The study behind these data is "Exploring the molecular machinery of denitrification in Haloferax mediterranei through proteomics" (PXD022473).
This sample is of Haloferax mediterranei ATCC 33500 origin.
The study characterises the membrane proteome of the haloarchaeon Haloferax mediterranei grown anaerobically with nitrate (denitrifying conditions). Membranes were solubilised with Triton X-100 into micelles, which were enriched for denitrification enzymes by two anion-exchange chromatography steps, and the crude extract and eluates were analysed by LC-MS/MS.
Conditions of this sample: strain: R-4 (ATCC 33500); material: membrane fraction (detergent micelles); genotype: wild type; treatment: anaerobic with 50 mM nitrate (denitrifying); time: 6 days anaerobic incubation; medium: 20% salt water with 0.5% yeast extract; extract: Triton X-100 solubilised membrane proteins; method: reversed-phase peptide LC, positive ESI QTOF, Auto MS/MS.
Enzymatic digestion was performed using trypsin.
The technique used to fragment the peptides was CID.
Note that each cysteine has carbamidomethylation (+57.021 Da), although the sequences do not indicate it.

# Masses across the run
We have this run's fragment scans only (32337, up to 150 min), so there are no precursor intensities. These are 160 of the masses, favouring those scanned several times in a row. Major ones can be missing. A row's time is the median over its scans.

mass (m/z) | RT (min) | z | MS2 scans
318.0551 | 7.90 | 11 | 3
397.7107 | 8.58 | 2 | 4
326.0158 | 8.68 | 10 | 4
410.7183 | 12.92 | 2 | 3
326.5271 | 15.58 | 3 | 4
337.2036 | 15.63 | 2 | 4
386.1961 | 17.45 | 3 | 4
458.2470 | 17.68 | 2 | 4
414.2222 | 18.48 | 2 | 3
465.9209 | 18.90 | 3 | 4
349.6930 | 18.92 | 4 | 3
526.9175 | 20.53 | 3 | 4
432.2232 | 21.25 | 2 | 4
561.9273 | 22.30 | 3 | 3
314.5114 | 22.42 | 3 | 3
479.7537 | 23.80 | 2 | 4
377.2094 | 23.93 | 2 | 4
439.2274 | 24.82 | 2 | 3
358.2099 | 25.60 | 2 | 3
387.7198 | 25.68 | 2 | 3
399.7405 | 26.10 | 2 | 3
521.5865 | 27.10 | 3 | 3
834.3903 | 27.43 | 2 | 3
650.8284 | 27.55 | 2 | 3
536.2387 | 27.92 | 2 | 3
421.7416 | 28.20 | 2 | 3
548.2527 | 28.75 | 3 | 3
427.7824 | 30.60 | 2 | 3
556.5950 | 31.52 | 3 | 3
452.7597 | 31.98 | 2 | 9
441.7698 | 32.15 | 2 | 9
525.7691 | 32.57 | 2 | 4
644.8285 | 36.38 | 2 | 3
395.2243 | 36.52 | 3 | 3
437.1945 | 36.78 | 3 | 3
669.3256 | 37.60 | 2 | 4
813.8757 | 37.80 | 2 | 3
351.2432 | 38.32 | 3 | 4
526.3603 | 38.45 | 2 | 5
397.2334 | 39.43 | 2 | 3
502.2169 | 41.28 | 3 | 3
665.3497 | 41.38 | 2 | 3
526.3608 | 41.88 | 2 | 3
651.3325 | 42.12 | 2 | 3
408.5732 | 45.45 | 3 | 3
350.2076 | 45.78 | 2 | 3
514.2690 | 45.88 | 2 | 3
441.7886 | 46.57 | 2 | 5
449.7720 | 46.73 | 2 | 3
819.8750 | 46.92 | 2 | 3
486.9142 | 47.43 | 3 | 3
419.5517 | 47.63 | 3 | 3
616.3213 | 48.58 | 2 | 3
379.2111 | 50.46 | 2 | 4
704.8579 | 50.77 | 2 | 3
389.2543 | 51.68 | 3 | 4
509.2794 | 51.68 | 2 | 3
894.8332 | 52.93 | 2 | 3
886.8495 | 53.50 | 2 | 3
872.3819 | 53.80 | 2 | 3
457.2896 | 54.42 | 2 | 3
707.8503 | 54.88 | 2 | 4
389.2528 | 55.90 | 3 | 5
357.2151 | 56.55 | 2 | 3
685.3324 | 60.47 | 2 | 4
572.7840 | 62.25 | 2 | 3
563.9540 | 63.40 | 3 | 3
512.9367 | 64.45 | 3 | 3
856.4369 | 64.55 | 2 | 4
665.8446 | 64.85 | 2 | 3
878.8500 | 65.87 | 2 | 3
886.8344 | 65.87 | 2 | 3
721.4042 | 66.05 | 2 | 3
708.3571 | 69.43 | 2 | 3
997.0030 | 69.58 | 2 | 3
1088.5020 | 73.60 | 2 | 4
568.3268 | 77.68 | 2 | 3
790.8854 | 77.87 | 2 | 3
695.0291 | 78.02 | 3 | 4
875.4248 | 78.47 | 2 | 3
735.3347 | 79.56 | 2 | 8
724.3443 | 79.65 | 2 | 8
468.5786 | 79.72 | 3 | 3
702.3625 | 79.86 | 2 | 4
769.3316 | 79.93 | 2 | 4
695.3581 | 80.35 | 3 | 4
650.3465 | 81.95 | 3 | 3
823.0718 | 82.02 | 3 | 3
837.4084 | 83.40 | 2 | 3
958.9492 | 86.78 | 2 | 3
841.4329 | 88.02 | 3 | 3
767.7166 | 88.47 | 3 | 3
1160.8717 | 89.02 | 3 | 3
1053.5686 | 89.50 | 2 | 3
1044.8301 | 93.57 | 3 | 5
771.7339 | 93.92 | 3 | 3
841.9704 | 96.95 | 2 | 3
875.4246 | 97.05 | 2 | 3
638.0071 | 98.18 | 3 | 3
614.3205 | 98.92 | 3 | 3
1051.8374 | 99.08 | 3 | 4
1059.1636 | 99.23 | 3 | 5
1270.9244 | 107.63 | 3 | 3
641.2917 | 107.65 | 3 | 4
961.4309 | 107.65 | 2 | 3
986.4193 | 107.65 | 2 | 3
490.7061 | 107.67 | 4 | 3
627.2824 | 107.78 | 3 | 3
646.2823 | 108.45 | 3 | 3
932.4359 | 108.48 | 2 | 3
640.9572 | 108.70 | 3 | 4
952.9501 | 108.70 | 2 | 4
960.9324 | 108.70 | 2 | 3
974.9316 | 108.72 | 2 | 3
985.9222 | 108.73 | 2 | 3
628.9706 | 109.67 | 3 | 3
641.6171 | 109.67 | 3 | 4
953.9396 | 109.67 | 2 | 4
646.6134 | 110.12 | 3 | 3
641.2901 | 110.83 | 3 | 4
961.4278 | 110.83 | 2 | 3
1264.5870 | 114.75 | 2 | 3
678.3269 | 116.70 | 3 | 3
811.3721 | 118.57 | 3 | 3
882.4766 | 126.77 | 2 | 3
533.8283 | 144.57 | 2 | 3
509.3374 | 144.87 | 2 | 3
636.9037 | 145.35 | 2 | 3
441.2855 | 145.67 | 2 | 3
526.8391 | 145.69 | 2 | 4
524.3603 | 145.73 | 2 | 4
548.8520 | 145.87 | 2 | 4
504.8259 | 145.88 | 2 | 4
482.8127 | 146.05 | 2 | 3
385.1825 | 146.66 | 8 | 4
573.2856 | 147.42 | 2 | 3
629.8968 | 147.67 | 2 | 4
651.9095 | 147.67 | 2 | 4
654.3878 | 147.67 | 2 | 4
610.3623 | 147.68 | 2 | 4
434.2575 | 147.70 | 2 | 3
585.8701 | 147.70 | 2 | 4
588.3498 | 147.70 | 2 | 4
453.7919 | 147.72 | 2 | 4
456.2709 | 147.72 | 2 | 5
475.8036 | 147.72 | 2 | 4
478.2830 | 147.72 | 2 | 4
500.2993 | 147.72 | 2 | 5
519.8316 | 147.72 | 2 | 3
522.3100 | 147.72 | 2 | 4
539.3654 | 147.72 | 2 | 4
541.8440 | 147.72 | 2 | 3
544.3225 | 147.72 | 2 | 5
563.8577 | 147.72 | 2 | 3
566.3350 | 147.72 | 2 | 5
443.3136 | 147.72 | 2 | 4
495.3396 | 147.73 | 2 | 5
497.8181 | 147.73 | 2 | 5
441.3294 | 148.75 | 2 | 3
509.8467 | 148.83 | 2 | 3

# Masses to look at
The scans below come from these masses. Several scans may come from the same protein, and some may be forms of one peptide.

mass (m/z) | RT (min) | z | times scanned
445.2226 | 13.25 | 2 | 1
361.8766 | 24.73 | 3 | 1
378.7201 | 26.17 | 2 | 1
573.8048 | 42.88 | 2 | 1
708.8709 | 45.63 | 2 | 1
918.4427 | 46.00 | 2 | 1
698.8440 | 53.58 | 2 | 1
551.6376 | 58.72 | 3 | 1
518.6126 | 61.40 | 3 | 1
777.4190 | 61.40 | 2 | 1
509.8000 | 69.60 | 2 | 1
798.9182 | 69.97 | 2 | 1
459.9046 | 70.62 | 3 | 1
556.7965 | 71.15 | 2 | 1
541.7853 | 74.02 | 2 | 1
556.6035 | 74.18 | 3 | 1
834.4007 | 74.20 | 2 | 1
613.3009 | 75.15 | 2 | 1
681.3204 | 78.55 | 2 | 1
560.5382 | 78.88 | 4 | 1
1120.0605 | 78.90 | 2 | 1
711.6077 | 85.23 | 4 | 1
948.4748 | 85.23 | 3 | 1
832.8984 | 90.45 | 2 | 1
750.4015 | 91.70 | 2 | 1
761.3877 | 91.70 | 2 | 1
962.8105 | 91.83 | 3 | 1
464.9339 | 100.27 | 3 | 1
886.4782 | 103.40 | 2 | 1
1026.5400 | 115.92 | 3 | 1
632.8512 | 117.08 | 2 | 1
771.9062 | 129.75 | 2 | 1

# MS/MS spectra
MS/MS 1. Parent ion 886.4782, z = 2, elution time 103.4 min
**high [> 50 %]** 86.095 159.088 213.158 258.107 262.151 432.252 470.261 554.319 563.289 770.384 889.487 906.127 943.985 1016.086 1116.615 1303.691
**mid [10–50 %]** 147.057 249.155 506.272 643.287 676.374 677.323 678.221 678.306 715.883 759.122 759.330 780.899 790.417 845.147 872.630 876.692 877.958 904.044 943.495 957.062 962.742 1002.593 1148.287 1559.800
Candidate: IVEQWNLVNLMGISR (0.99)
Source protein: Ester cyclase (HFX_2752, I3R869)
Assignments: 86.095 = immonium L/I | 213.158 = b_2 | 258.107 = internal EQ | 262.151 = y_2 | 432.252 = y_4 | 470.261 = b_4 | 563.289 = y_5 | 676.374 = y_6 | 715.883 = y_12++ | 770.384 = b_6 | 790.417 = y_7 | 877.958 = p-NH3++ | 889.487 = y_8 | 1002.593 = y_9 | 1116.615 = y_10 | 1559.800 = y_13

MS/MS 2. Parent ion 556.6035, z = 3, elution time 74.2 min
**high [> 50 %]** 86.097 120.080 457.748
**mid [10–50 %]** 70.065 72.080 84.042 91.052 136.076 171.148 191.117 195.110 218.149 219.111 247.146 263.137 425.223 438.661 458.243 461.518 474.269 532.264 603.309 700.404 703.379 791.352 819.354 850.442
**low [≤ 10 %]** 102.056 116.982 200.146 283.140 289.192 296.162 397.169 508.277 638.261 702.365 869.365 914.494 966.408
Candidate: AFGDDELAFVEGGAAAK (0.90)
Source protein: Thermosome subunit (E6P09_06720, A0A4P8P7U9)
Assignments: 72.080 = immonium V | 86.097 = immonium L/I | 102.056 = immonium E | 120.080 = immonium F | 191.117 = a_2 | 218.149 = y_2 | 219.111 = b_2 | 289.192 = y_3 | 425.223 = y_9++ | 474.269 = y_6 | 508.277 = y_11-H2O++ | 603.309 = y_7 | 702.365 = y_8 | 791.352 = a_8 | 819.354 = b_8 | 966.408 = b_9

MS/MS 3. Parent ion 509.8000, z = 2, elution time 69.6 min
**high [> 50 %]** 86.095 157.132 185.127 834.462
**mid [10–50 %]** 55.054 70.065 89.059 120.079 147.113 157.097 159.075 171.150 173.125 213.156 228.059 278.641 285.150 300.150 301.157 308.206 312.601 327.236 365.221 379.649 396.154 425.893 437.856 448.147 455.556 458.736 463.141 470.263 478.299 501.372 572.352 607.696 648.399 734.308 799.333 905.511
Candidate: LADAGILAFK (0.99)
Source protein: Thermosome subunit (E6P09_06720, A0A4P8P7U9)
Assignments: 86.095 = immonium L/I | 120.079 = immonium F | 147.113 = y_1 | 157.132 = a_2 | 185.127 = b_2 | 300.150 = b_3 | 365.221 = y_3 | 478.299 = y_4 | 648.399 = y_6 | 834.462 = y_8 | 905.511 = y_9

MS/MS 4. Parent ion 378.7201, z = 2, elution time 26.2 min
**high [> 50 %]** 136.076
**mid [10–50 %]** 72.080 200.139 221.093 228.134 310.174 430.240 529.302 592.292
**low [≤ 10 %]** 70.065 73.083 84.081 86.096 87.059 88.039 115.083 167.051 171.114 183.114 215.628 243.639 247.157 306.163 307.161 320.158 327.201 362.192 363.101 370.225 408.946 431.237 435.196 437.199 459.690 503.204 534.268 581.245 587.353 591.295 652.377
Candidate: none found

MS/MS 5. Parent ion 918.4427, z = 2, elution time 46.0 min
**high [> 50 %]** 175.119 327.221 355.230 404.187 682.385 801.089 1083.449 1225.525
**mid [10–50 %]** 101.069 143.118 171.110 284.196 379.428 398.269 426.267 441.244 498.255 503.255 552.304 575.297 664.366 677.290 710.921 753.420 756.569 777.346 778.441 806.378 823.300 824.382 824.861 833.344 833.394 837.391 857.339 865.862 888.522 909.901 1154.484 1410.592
Candidate: AVLAAGQAAGECYAVNDR (0.99)
Source protein: BNR repeat-containing protein (HFX_0363, I3R1I9)
Assignments: 101.069 = immonium Q | 143.118 = a_2 | 171.110 = b_2 | 175.119 = y_1 | 284.196 = b_3 | 355.230 = b_4 | 404.187 = y_3 | 426.267 = b_5 | 503.255 = y_4 | 664.366 = b_8-H2O | 677.290 = y_12++ | 682.385 = b_8 | 753.420 = b_9 | 824.382 = y_16-H2O++ | 824.861 = y_16-NH3++ | 833.394 = y_16++ | 1083.449 = y_9 | 1154.484 = y_10 | 1225.525 = y_11 | 1410.592 = y_13

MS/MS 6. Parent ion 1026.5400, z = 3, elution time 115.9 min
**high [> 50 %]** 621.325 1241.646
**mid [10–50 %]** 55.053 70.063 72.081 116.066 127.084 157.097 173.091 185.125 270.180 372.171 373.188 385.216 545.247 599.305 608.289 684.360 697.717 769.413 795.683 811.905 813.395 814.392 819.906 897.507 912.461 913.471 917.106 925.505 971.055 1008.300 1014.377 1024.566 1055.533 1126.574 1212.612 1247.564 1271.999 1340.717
Candidate: no confident match

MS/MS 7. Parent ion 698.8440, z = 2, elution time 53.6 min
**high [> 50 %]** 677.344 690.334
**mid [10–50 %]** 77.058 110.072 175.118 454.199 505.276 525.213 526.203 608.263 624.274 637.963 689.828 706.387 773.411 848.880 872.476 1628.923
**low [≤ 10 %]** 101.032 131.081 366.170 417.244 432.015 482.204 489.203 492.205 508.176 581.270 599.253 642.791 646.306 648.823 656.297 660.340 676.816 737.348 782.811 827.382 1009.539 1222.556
Candidate: [+43.0058]-GGTEHVINELER (0.80); other (0.20)
Source protein: Thermosome subunit (E6P09_06720, A0A4P8P7U9), if the peptide is right
Assignments: 110.072 = immonium H | 175.118 = y_1 | 417.244 = y_3 | 482.204 = b_9-NH3++ | 505.276 = y_8++ | 525.213 = b_5 | 624.274 = b_6 | 648.823 = y_11++ | 660.340 = y_5 | 689.828 = p-H2O++ | 690.334 = p-NH3++ | 737.348 = b_7 | 773.411 = y_6 | 872.476 = y_7 | 1009.539 = y_8 | 1222.556 = b_11

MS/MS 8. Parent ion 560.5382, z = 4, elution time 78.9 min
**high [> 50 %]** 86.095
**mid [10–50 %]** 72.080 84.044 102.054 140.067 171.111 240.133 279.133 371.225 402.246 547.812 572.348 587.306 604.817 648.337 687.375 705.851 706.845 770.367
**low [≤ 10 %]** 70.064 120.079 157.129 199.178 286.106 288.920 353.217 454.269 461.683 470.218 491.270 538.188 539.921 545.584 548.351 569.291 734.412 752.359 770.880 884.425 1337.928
Candidate: LGSLTDIEDSDLGHVDAVNIR (0.99)
Source protein: Thermosome subunit (E6P09_06720, A0A4P8P7U9)
Assignments: 72.080 = immonium V | 84.044 = immonium E-H2O | 86.095 = immonium L/I | 102.054 = immonium E | 171.111 = b_2 | 240.133 = b_3-H2O | 353.217 = b_4-H2O | 371.225 = b_4 | 402.246 = y_3 | 454.269 = b_5-H2O | 569.291 = b_6-H2O | 572.348 = y_5 | 587.306 = b_6 | 604.817 = y_11++ | 648.337 = y_12++ | 687.375 = y_6 | 705.851 = y_13++ | 770.367 = y_14++ | 884.425 = y_16++

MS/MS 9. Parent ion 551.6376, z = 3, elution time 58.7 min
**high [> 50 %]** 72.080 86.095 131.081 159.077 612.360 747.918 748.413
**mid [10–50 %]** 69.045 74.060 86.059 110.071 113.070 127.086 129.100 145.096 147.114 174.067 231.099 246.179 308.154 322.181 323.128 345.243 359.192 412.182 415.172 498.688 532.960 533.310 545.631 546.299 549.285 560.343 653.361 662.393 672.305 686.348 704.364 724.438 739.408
Candidate: GTGDVTADVLAK[+43.0058]HVVK (0.35); other (0.65)
Source protein: Thermosome subunit (E6P09_06720, A0A4P8P7U9), if the peptide is right
Assignments: 72.080 = immonium V | 74.060 = y_1++ | 86.095 = immonium L/I | 110.071 = immonium H | 131.081 = a_2 | 147.114 = y_1 | 159.077 = b_2 | 246.179 = y_2 | 345.243 = y_3 | 412.182 = b_5-H2O | 545.631 = p-H2O+++ | 612.360 = y_11++ | 704.364 = b_14++ | 724.438 = y_6 | 739.408 = y_14-NH3++ | 747.918 = y_14++

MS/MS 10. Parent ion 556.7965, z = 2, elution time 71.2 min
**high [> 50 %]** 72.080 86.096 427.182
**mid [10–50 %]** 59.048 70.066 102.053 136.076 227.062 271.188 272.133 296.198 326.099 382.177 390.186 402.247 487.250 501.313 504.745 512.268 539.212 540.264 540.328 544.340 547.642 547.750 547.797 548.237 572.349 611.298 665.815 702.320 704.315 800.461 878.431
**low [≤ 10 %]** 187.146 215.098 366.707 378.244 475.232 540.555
Candidate: no reliable match

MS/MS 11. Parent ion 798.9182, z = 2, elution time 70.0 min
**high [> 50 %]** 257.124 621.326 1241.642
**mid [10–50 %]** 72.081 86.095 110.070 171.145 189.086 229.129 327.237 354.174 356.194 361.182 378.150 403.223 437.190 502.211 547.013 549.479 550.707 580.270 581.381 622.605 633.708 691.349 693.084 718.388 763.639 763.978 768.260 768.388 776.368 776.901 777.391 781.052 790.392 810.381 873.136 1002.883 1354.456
Candidate: no peptide assigned

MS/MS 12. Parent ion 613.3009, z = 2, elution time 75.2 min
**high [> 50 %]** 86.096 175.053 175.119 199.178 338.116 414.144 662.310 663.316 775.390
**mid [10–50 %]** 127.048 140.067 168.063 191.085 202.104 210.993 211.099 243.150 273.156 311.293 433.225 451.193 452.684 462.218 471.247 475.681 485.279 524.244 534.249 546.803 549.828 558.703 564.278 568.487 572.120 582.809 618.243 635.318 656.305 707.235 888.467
Candidate: [+43.0058]-MYILAEGTER (0.90)
Source protein: Thermosome subunit (E6P09_06720, A0A4P8P7U9)
Assignments: 86.096 = immonium L/I | 175.053 = b_1 | 175.119 = y_1 | 338.116 = b_2 | 451.193 = b_3 | 564.278 = b_4 | 635.318 = b_5 | 662.310 = y_6 | 775.390 = y_7 | 888.467 = y_8

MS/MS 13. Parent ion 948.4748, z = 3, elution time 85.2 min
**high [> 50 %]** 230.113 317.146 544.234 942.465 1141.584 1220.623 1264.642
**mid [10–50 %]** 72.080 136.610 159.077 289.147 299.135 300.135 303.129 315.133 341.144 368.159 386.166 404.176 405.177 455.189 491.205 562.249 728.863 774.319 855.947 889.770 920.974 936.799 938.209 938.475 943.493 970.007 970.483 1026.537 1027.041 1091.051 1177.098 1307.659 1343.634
Candidate: TGASSSATELVEGVVLDKEPINENMPR (0.90)
Source protein: Thermosome subunit (E6P09_06720, A0A4P8P7U9)
Assignments: 72.080 = immonium V | 159.077 = b_2 | 230.113 = b_3 | 299.135 = b_4-H2O | 303.129 = internal GASS | 315.133 = y_5-NH3++ | 317.146 = b_4 | 386.166 = b_5-H2O | 404.176 = b_5 | 491.205 = b_6 | 544.234 = b_7-H2O | 562.249 = b_7 | 774.319 = b_9-H2O | 855.947 = y_15++ | 942.465 = p-H2O+++ | 970.007 = y_17++ | 970.483 = y_8 | 1026.537 = y_18++ | 1027.041 = y_18++ iso1 | 1091.051 = y_19++ | 1141.584 = y_20++ | 1177.098 = y_21++ | 1220.623 = y_22++ | 1307.659 = y_24++

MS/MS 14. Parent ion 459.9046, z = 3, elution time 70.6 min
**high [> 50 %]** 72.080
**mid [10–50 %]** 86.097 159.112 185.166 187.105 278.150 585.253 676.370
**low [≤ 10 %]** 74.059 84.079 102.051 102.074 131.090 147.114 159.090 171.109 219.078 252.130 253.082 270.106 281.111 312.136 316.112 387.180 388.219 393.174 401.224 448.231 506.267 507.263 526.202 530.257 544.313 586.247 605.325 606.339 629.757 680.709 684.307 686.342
Candidate: SVEDATVAVLDMK (0.99)
Source protein: Thermosome subunit (E6P09_06720, A0A4P8P7U9)
Assignments: 72.080 = immonium V | 74.059 = y_1++ | 84.079 = immonium K-NH3 | 86.097 = immonium L/I | 147.114 = y_1 | 159.112 = a_2 | 171.109 = internal VA | 187.105 = b_2 | 278.150 = y_2 | 316.112 = internal EDA | 387.180 = internal DATV | 388.219 = y_7++ | 393.174 = y_3 | 506.267 = y_4 | 585.253 = b_6-H2O | 605.325 = y_5 | 676.370 = y_6 | 684.307 = b_7-H2O

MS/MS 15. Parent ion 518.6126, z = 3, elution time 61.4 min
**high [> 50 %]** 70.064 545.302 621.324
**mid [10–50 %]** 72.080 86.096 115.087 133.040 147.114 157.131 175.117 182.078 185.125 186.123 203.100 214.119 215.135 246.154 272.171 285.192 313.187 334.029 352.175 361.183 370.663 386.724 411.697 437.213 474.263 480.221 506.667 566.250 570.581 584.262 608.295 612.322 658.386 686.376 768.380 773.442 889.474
Candidate: GGVVPGAGATEIAIADR (0.90)
Source protein: Thermosome subunit (E6P09_06720, A0A4P8P7U9)
Assignments: 70.064 = immonium P | 72.080 = immonium V | 86.096 = immonium L/I | 175.117 = y_1 | 186.123 = a_3 | 214.119 = b_3 | 285.192 = a_4 | 313.187 = b_4 | 361.183 = y_3 | 474.263 = y_4 | 545.302 = y_5 | 612.322 = y_13-H2O++ | 621.324 = y_13++ | 658.386 = y_6

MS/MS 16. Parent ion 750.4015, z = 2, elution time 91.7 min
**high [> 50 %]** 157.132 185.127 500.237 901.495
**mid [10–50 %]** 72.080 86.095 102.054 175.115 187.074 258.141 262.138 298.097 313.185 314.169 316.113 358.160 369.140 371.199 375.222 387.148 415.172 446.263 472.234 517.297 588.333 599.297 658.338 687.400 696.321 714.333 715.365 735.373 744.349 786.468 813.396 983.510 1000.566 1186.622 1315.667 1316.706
Candidate: AIEDAVDVVAAAIDK (0.99)
Source protein: Thermosome subunit (E6P09_06720, A0A4P8P7U9)
Assignments: 72.080 = immonium V | 86.095 = immonium L/I | 102.054 = immonium E | 157.132 = a_2 | 185.127 = b_2 | 262.138 = y_2 | 313.185 = internal VAAA | 314.169 = b_3 | 316.113 = internal EDA | 358.160 = internal IED | 375.222 = y_3 | 446.263 = y_4 | 500.237 = b_5 | 517.297 = y_5 | 588.333 = y_6 | 599.297 = b_6 | 658.338 = y_13++ | 687.400 = y_7 | 696.321 = b_7-H2O | 714.333 = b_7 | 786.468 = y_8 | 813.396 = b_8 | 901.495 = y_9 | 983.510 = b_10 | 1000.566 = y_10 | 1186.622 = y_12 | 1315.667 = y_13

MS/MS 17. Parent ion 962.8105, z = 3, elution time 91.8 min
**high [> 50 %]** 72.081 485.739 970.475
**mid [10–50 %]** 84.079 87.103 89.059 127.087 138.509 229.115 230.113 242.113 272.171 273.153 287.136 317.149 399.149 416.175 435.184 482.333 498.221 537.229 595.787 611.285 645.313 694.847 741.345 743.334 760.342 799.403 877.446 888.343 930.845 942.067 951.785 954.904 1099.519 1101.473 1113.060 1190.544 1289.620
Candidate: TGASSSATELVEGVVLDK[+43.0058]EPINENMPR (0.35); other (0.65)
Source protein: Thermosome subunit (E6P09_06720, A0A4P8P7U9), if the peptide is right
Assignments: 72.081 = immonium V | 230.113 = b_3 | 272.171 = y_2 | 287.136 = internal DK[+43.0058] | 416.175 = internal DK[+43.0058]E | 485.739 = y_8++ | 760.342 = y_6 | 799.403 = y_13++ | 877.446 = y_15++ | 970.475 = y_8 | 1099.519 = y_9 | 1190.544 = b_13 | 1289.620 = b_14

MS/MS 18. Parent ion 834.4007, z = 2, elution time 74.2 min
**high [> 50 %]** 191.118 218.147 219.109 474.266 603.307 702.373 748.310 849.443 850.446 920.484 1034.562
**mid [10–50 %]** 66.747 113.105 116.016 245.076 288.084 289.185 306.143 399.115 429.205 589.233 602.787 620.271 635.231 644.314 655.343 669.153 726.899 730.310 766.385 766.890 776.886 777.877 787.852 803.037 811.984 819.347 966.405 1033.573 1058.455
Same neutral mass as scan 2, in a different charge state and at about the same time. Recurring here: that scan's b_2, b_8, b_9, y_2, y_3, y_6, y_7 and y_8.
Candidate: AFGDDELAFVEGGAAAK (0.99)
Source protein: Thermosome subunit (E6P09_06720, A0A4P8P7U9)
Assignments: 191.118 = a_2 | 218.147 = y_2 | 219.109 = b_2 | 245.076 = internal DE | 289.185 = y_3 | 474.266 = y_6 | 603.307 = y_7 | 635.231 = b_6 | 702.373 = y_8 | 730.310 = b_7-H2O | 748.310 = b_7 | 819.347 = b_8 | 849.443 = y_9 | 850.446 = y_9 iso1 | 920.484 = y_10 | 966.405 = b_9 | 1033.573 = y_11

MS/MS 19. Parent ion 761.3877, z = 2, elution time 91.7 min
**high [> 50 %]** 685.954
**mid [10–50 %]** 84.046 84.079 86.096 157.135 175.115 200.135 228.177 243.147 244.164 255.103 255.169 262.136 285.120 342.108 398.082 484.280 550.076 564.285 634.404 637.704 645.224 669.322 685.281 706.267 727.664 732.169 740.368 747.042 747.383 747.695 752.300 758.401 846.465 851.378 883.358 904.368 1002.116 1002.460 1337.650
Candidate: no peptide assigned

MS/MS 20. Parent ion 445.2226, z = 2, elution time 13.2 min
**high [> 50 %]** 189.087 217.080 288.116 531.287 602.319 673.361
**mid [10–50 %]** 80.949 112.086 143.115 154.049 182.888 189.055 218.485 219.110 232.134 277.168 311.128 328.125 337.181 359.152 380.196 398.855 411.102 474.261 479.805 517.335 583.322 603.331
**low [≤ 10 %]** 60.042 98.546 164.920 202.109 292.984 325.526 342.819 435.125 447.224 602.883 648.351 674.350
Candidate: SEAAGIEGR (0.99)
Source protein: Thermosome subunit (E6P09_06720, A0A4P8P7U9)
Assignments: 112.086 = immonium R-NH3 | 189.087 = a_2 | 217.080 = b_2 | 232.134 = y_2 | 288.116 = b_3 | 337.181 = y_7++ | 359.152 = b_4 | 474.261 = y_4 | 531.287 = y_5 | 602.319 = y_6 | 673.361 = y_7

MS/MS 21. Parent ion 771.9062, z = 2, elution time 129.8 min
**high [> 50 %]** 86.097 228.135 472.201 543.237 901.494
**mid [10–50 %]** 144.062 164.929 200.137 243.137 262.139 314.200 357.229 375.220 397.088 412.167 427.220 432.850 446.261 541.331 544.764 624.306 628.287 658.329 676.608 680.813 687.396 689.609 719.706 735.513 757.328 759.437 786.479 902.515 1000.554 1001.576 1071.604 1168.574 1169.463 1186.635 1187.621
Against scan 16, the neutral mass is about 43.01 Da heavier. The peaks in common include that scan's y_3, y_4, y_7, y_8, y_9, y_10, y_12 and y_13++. Shifted by that mass: scan 16's b_2 to 228.135, b_5 to 543.237, b_7 to 757.328.
Candidate: [+43.0058]-AIEDAVDVVAAAIDK (0.90)
Source protein: Thermosome subunit (E6P09_06720, A0A4P8P7U9)
Assignments: 86.097 = immonium L/I | 200.137 = a_2 | 228.135 = b_2 | 262.139 = y_2 | 375.220 = y_3 | 446.261 = y_4 | 472.201 = b_4 | 543.237 = b_5 | 624.306 = b_6-H2O | 658.329 = y_13++ | 687.396 = y_7 | 757.328 = b_7 | 786.479 = y_8 | 901.494 = y_9 | 1000.554 = y_10 | 1071.604 = y_11 | 1168.574 = b_12 | 1186.635 = y_12

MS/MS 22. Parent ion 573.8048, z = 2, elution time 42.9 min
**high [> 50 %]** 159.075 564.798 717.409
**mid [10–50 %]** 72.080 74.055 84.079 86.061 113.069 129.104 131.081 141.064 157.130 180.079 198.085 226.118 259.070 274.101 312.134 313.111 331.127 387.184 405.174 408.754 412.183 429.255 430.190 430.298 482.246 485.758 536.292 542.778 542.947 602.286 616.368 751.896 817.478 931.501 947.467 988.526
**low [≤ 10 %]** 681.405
Candidate: GTGDVTADVLAK (0.99)
Source protein: Thermosome subunit (E6P09_06720, A0A4P8P7U9)
Assignments: 72.080 = immonium V | 84.079 = immonium K-NH3 | 131.081 = a_2 | 141.064 = b_2-H2O | 159.075 = b_2 | 198.085 = b_3-H2O | 274.101 = internal TGD | 313.111 = b_4-H2O | 331.127 = b_4 | 387.184 = internal DVTA | 412.183 = b_5-H2O | 430.190 = b_5 | 430.298 = y_4 | 485.758 = y_10-H2O++ | 536.292 = y_11-H2O++ | 564.798 = p-H2O++ | 616.368 = y_6 | 717.409 = y_7 | 931.501 = y_9 | 988.526 = y_10

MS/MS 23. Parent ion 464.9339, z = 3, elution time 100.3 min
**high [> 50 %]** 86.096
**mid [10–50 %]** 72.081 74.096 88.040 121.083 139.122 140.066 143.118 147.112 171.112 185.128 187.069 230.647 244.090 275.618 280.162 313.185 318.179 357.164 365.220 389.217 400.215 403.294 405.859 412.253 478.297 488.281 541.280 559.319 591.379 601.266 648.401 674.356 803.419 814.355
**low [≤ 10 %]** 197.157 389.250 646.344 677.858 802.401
Against scan 3, this peptide measures about 374.19 Da heavier. Recurring here: scan 3's y_1, y_3, y_4 and y_6. Moved by the same mass: that scan's b_2 to 559.319 (b_6 here).
Candidate: VAGFLADAGILAFK (0.99)
Source protein: Thermosome subunit (E6P09_06720, A0A4P8P7U9)
Assignments: 72.081 = immonium V | 86.096 = immonium L/I | 88.040 = immonium D | 143.118 = a_2 | 147.112 = y_1 | 171.112 = b_2 | 185.128 = internal LA | 187.069 = internal AD | 244.090 = internal DAG | 318.179 = internal GFL | 365.220 = y_3 | 389.217 = internal AGFL | 478.297 = y_4 | 488.281 = b_5 | 559.319 = b_6 | 591.379 = y_5 | 648.401 = y_6 | 802.401 = b_9

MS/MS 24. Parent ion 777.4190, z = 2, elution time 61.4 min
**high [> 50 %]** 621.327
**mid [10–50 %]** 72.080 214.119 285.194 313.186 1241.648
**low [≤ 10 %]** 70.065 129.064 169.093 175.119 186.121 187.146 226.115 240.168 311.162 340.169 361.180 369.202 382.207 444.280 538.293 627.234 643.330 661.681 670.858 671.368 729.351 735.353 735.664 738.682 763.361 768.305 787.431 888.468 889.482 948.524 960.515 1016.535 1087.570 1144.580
The same neutral mass as scan 15, at another charge and at about the same time. Shared peaks include scan 15's b_3, b_4, y_1, y_3 and y_13++.
Candidate: GGVVPGAGATEIAIADR (0.99)
Source protein: Thermosome subunit (E6P09_06720, A0A4P8P7U9)
Assignments: 70.065 = immonium P | 72.080 = immonium V | 175.119 = y_1 | 186.121 = a_3 | 214.119 = b_3 | 285.194 = a_4 | 313.186 = b_4 | 361.180 = y_3 | 538.293 = b_7 | 621.327 = y_13++ | 670.858 = y_14++ | 787.431 = y_7 | 888.468 = y_8 | 1016.535 = y_10 | 1087.570 = y_11 | 1144.580 = y_12 | 1241.648 = y_13

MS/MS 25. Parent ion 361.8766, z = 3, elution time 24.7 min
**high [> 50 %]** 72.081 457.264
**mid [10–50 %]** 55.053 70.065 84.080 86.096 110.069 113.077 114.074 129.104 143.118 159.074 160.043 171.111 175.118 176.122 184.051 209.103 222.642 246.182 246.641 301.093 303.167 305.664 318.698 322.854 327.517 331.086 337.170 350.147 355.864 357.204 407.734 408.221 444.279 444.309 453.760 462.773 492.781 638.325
Candidate: VAVTVGRPER (0.65); other (0.35)
Source protein: Glycosyltransferase (HFX_1587, I3R4Y3), if the peptide is right
Assignments: 70.065 = immonium P | 72.081 = immonium V | 143.118 = a_2 | 171.111 = b_2 | 175.118 = y_1 | 357.204 = y_6++ | 407.734 = y_7++ | 457.264 = y_8++ | 492.781 = y_9++

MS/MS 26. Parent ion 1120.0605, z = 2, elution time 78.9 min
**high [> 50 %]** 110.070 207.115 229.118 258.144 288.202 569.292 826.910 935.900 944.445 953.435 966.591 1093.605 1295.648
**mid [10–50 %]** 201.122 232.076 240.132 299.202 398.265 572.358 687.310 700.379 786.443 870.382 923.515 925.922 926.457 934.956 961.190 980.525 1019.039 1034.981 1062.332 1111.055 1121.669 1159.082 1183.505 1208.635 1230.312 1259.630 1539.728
Candidate: LGSLTDIEDSDLGHVDAVNIR (0.99)
Source protein: Thermosome subunit (E6P09_06720, A0A4P8P7U9)
Assignments: 110.070 = immonium H | 201.122 = internal SL | 229.118 = internal DI | 240.132 = b_3-H2O | 258.144 = b_3 | 288.202 = y_2 | 569.292 = b_6-H2O | 572.358 = y_5 | 700.379 = b_7 | 786.443 = y_7 | 826.910 = y_15++ | 923.515 = y_8 | 926.457 = b_9-H2O | 934.956 = y_17++ | 944.445 = b_9 | 980.525 = y_9 | 1093.605 = y_10 | 1111.055 = p-H2O++ | 1208.635 = y_11 | 1295.648 = y_12 | 1539.728 = y_14

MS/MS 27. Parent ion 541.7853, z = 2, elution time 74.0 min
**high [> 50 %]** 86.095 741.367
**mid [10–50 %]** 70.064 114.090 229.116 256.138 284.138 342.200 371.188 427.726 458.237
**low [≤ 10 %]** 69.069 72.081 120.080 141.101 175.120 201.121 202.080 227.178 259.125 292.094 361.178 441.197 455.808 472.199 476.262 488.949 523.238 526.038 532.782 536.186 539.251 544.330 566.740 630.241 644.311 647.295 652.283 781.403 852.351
Candidate: LDIPWPGER (0.99)
Source protein: BNR repeat-containing protein (HFX_0363, I3R1I9)
Assignments: 70.064 = immonium P | 86.095 = immonium L/I | 175.120 = y_1 | 201.121 = a_2 | 229.116 = b_2 | 284.138 = internal PW | 342.200 = b_3 | 361.178 = y_3 | 371.188 = y_6++ | 427.726 = y_7++ | 458.237 = y_4 | 532.782 = p-H2O++ | 644.311 = y_5 | 741.367 = y_6

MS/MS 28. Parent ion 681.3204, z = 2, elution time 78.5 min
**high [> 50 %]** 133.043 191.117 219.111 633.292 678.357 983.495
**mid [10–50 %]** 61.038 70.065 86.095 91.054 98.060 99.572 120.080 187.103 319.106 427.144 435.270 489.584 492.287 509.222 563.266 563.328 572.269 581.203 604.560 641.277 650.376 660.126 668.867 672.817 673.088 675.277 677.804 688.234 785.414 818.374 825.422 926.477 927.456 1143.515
Candidate: AFCGTFDAGLFR (0.99)
Source protein: BNR repeat-containing protein (HFX_0363, I3R1I9)
Assignments: 86.095 = immonium L/I | 120.080 = immonium F | 133.043 = immonium C(cam) | 191.117 = a_2 | 219.111 = b_2 | 319.106 = internal CGT | 435.270 = y_3 | 492.287 = y_4 | 563.266 = y_10-H2O++ | 563.328 = y_5 | 572.269 = y_10++ | 672.817 = p-NH3++ | 678.357 = y_6 | 825.422 = y_7 | 926.477 = y_8 | 983.495 = y_9 | 1143.515 = y_10

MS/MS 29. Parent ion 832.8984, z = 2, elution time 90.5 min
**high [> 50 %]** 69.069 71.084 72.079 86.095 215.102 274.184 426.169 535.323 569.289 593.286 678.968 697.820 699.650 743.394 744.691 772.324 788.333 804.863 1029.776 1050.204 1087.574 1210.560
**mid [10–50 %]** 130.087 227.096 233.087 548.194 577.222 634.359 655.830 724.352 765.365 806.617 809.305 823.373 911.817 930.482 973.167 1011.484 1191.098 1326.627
Candidate: unassigned

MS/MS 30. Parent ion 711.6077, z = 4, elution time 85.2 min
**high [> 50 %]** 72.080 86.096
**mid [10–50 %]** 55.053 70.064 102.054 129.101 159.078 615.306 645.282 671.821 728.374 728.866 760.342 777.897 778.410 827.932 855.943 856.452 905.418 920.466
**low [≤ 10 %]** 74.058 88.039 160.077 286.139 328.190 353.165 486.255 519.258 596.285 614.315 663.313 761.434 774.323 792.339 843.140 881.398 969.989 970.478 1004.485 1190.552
The same neutral mass as scan 13, in a different charge state and at about the same time. Shared peaks include that scan's b_2, y_8, y_15++ and y_17++.
Candidate: TGASSSATELVEGVVLDKEPINENMPR (0.90)
Source protein: Thermosome subunit (E6P09_06720, A0A4P8P7U9)
Assignments: 70.064 = immonium P | 72.080 = immonium V | 86.096 = immonium L/I | 88.039 = immonium D | 102.054 = immonium E | 159.078 = b_2 | 286.139 = internal VEG | 486.255 = internal LDKE | 614.315 = y_10++ | 645.282 = b_8-H2O | 663.313 = y_11-NH3++ | 671.821 = y_11++ | 728.374 = y_12++ | 760.342 = y_6 | 774.323 = b_9-H2O | 777.897 = y_13++ | 792.339 = b_9 | 855.943 = y_15++ | 856.452 = y_15++ iso1 | 905.418 = b_10 | 920.466 = y_16++ | 969.989 = y_17++ | 970.478 = y_8 | 1004.485 = b_11 | 1190.552 = b_13

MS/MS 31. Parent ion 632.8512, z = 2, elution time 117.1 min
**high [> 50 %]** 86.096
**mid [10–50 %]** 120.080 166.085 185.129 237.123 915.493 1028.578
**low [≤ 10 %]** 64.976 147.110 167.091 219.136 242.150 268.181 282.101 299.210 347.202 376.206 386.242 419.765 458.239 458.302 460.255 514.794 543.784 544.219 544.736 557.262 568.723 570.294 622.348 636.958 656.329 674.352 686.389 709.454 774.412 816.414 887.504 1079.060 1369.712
Candidate: VAGFLADAGILAF (0.80); other (0.20)
Source protein: Thermosome subunit (E6P09_06720, A0A4P8P7U9), if the peptide is right
Assignments: 86.096 = immonium L/I | 120.080 = immonium F | 166.085 = y_1 | 185.129 = internal LA | 237.123 = y_2 | 242.150 = internal AGI | 674.352 = b_7 | 887.504 = a_10 | 915.493 = b_10 | 1028.578 = b_11

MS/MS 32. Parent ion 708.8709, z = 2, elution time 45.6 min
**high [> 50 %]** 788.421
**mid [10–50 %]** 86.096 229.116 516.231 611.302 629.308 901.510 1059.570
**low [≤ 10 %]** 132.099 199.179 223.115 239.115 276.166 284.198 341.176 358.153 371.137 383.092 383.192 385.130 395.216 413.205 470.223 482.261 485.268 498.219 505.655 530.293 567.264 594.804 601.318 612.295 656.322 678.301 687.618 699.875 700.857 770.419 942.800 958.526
Candidate: LDETGLPTGTGVTR (0.90)
Source protein: BNR repeat-containing protein (HFX_0363, I3R1I9)
Assignments: 86.096 = immonium L/I | 229.116 = b_2 | 276.166 = y_2 | 358.153 = b_3 | 498.219 = b_5-H2O | 516.231 = b_5 | 530.293 = y_11++ | 594.804 = y_12++ | 601.318 = a_6 | 611.302 = b_6-H2O | 629.308 = b_6 | 699.875 = p-H2O++ | 770.419 = y_8-H2O | 788.421 = y_8 | 901.510 = y_9 | 958.526 = y_10 | 1059.570 = y_11

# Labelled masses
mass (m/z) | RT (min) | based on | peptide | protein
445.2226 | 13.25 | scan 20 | SEAAGIEGR | Thermosome subunit (A0A4P8P7U9)
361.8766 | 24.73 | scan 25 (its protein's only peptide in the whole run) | VAVTVGRPER (uncertain) | Glycosyltransferase (I3R4Y3), if the peptide is right (rests on one peptide)
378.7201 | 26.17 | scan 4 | not assigned | -
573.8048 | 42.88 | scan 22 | GTGDVTADVLAK | Thermosome subunit (A0A4P8P7U9)
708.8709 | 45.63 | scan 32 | LDETGLPTGTGVTR | BNR repeat-containing protein (I3R1I9)
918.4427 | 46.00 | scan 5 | AVLAAGQAAGECYAVNDR | BNR repeat-containing protein (I3R1I9)
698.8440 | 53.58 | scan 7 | [+43.0058]-GGTEHVINELER (uncertain) | Thermosome subunit (A0A4P8P7U9), if the peptide is right
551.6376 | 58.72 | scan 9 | GTGDVTADVLAK[+43.0058]HVVK (only a guess) | Thermosome subunit (A0A4P8P7U9), if the peptide is right
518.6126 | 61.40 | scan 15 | GGVVPGAGATEIAIADR | Thermosome subunit (A0A4P8P7U9)
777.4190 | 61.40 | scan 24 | GGVVPGAGATEIAIADR | Thermosome subunit (A0A4P8P7U9)
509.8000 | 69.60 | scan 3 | LADAGILAFK | Thermosome subunit (A0A4P8P7U9)
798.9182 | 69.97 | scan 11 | not assigned | -
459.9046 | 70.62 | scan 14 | SVEDATVAVLDMK | Thermosome subunit (A0A4P8P7U9)
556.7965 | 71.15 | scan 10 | not assigned | -
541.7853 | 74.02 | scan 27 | LDIPWPGER | BNR repeat-containing protein (I3R1I9)
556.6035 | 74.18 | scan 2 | AFGDDELAFVEGGAAAK | Thermosome subunit (A0A4P8P7U9)
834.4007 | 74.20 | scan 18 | AFGDDELAFVEGGAAAK | Thermosome subunit (A0A4P8P7U9)
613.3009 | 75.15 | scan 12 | [+43.0058]-MYILAEGTER | Thermosome subunit (A0A4P8P7U9)
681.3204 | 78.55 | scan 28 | AFCGTFDAGLFR | BNR repeat-containing protein (I3R1I9)
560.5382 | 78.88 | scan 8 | LGSLTDIEDSDLGHVDAVNIR | Thermosome subunit (A0A4P8P7U9)
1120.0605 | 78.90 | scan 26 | LGSLTDIEDSDLGHVDAVNIR | Thermosome subunit (A0A4P8P7U9)
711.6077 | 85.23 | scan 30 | TGASSSATELVEGVVLDKEPINENMPR | Thermosome subunit (A0A4P8P7U9)
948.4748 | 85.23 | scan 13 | TGASSSATELVEGVVLDKEPINENMPR | Thermosome subunit (A0A4P8P7U9)
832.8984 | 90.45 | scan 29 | not assigned | -
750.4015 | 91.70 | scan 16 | AIEDAVDVVAAAIDK | Thermosome subunit (A0A4P8P7U9)
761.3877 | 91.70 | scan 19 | not assigned | -
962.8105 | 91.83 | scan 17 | TGASSSATELVEGVVLDK[+43.0058]EPINENMPR (only a guess) | Thermosome subunit (A0A4P8P7U9), if the peptide is right
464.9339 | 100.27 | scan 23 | VAGFLADAGILAFK | Thermosome subunit (A0A4P8P7U9)
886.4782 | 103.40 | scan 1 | IVEQWNLVNLMGISR | Ester cyclase (I3R869)
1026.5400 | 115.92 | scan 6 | not assigned | -
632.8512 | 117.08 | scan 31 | VAGFLADAGILAF (uncertain) | Thermosome subunit (A0A4P8P7U9), if the peptide is right
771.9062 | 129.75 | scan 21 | [+43.0058]-AIEDAVDVVAAAIDK | Thermosome subunit (A0A4P8P7U9)

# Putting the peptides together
- Scans 2, 3, 8, 12, 13, 14, 15, 16, 18, 20, 21, 22, 23, 24, 26 and 30: 11 peptides of Thermosome subunit (E6P09_06720, A0A4P8P7U9). These scans cover residues 5-14, 161-172, 200-239, 295-308, 327-364, 384-415 and 418-426 of its 520 residues. Scans 7, 9, 17 and 31 may belong here too.
- Scans 5, 27, 28 and 32: 4 peptides of BNR repeat-containing protein (HFX_0363, I3R1I9). These scans cover residues 53-64, 274-305 and 320-328 of its 338 residues.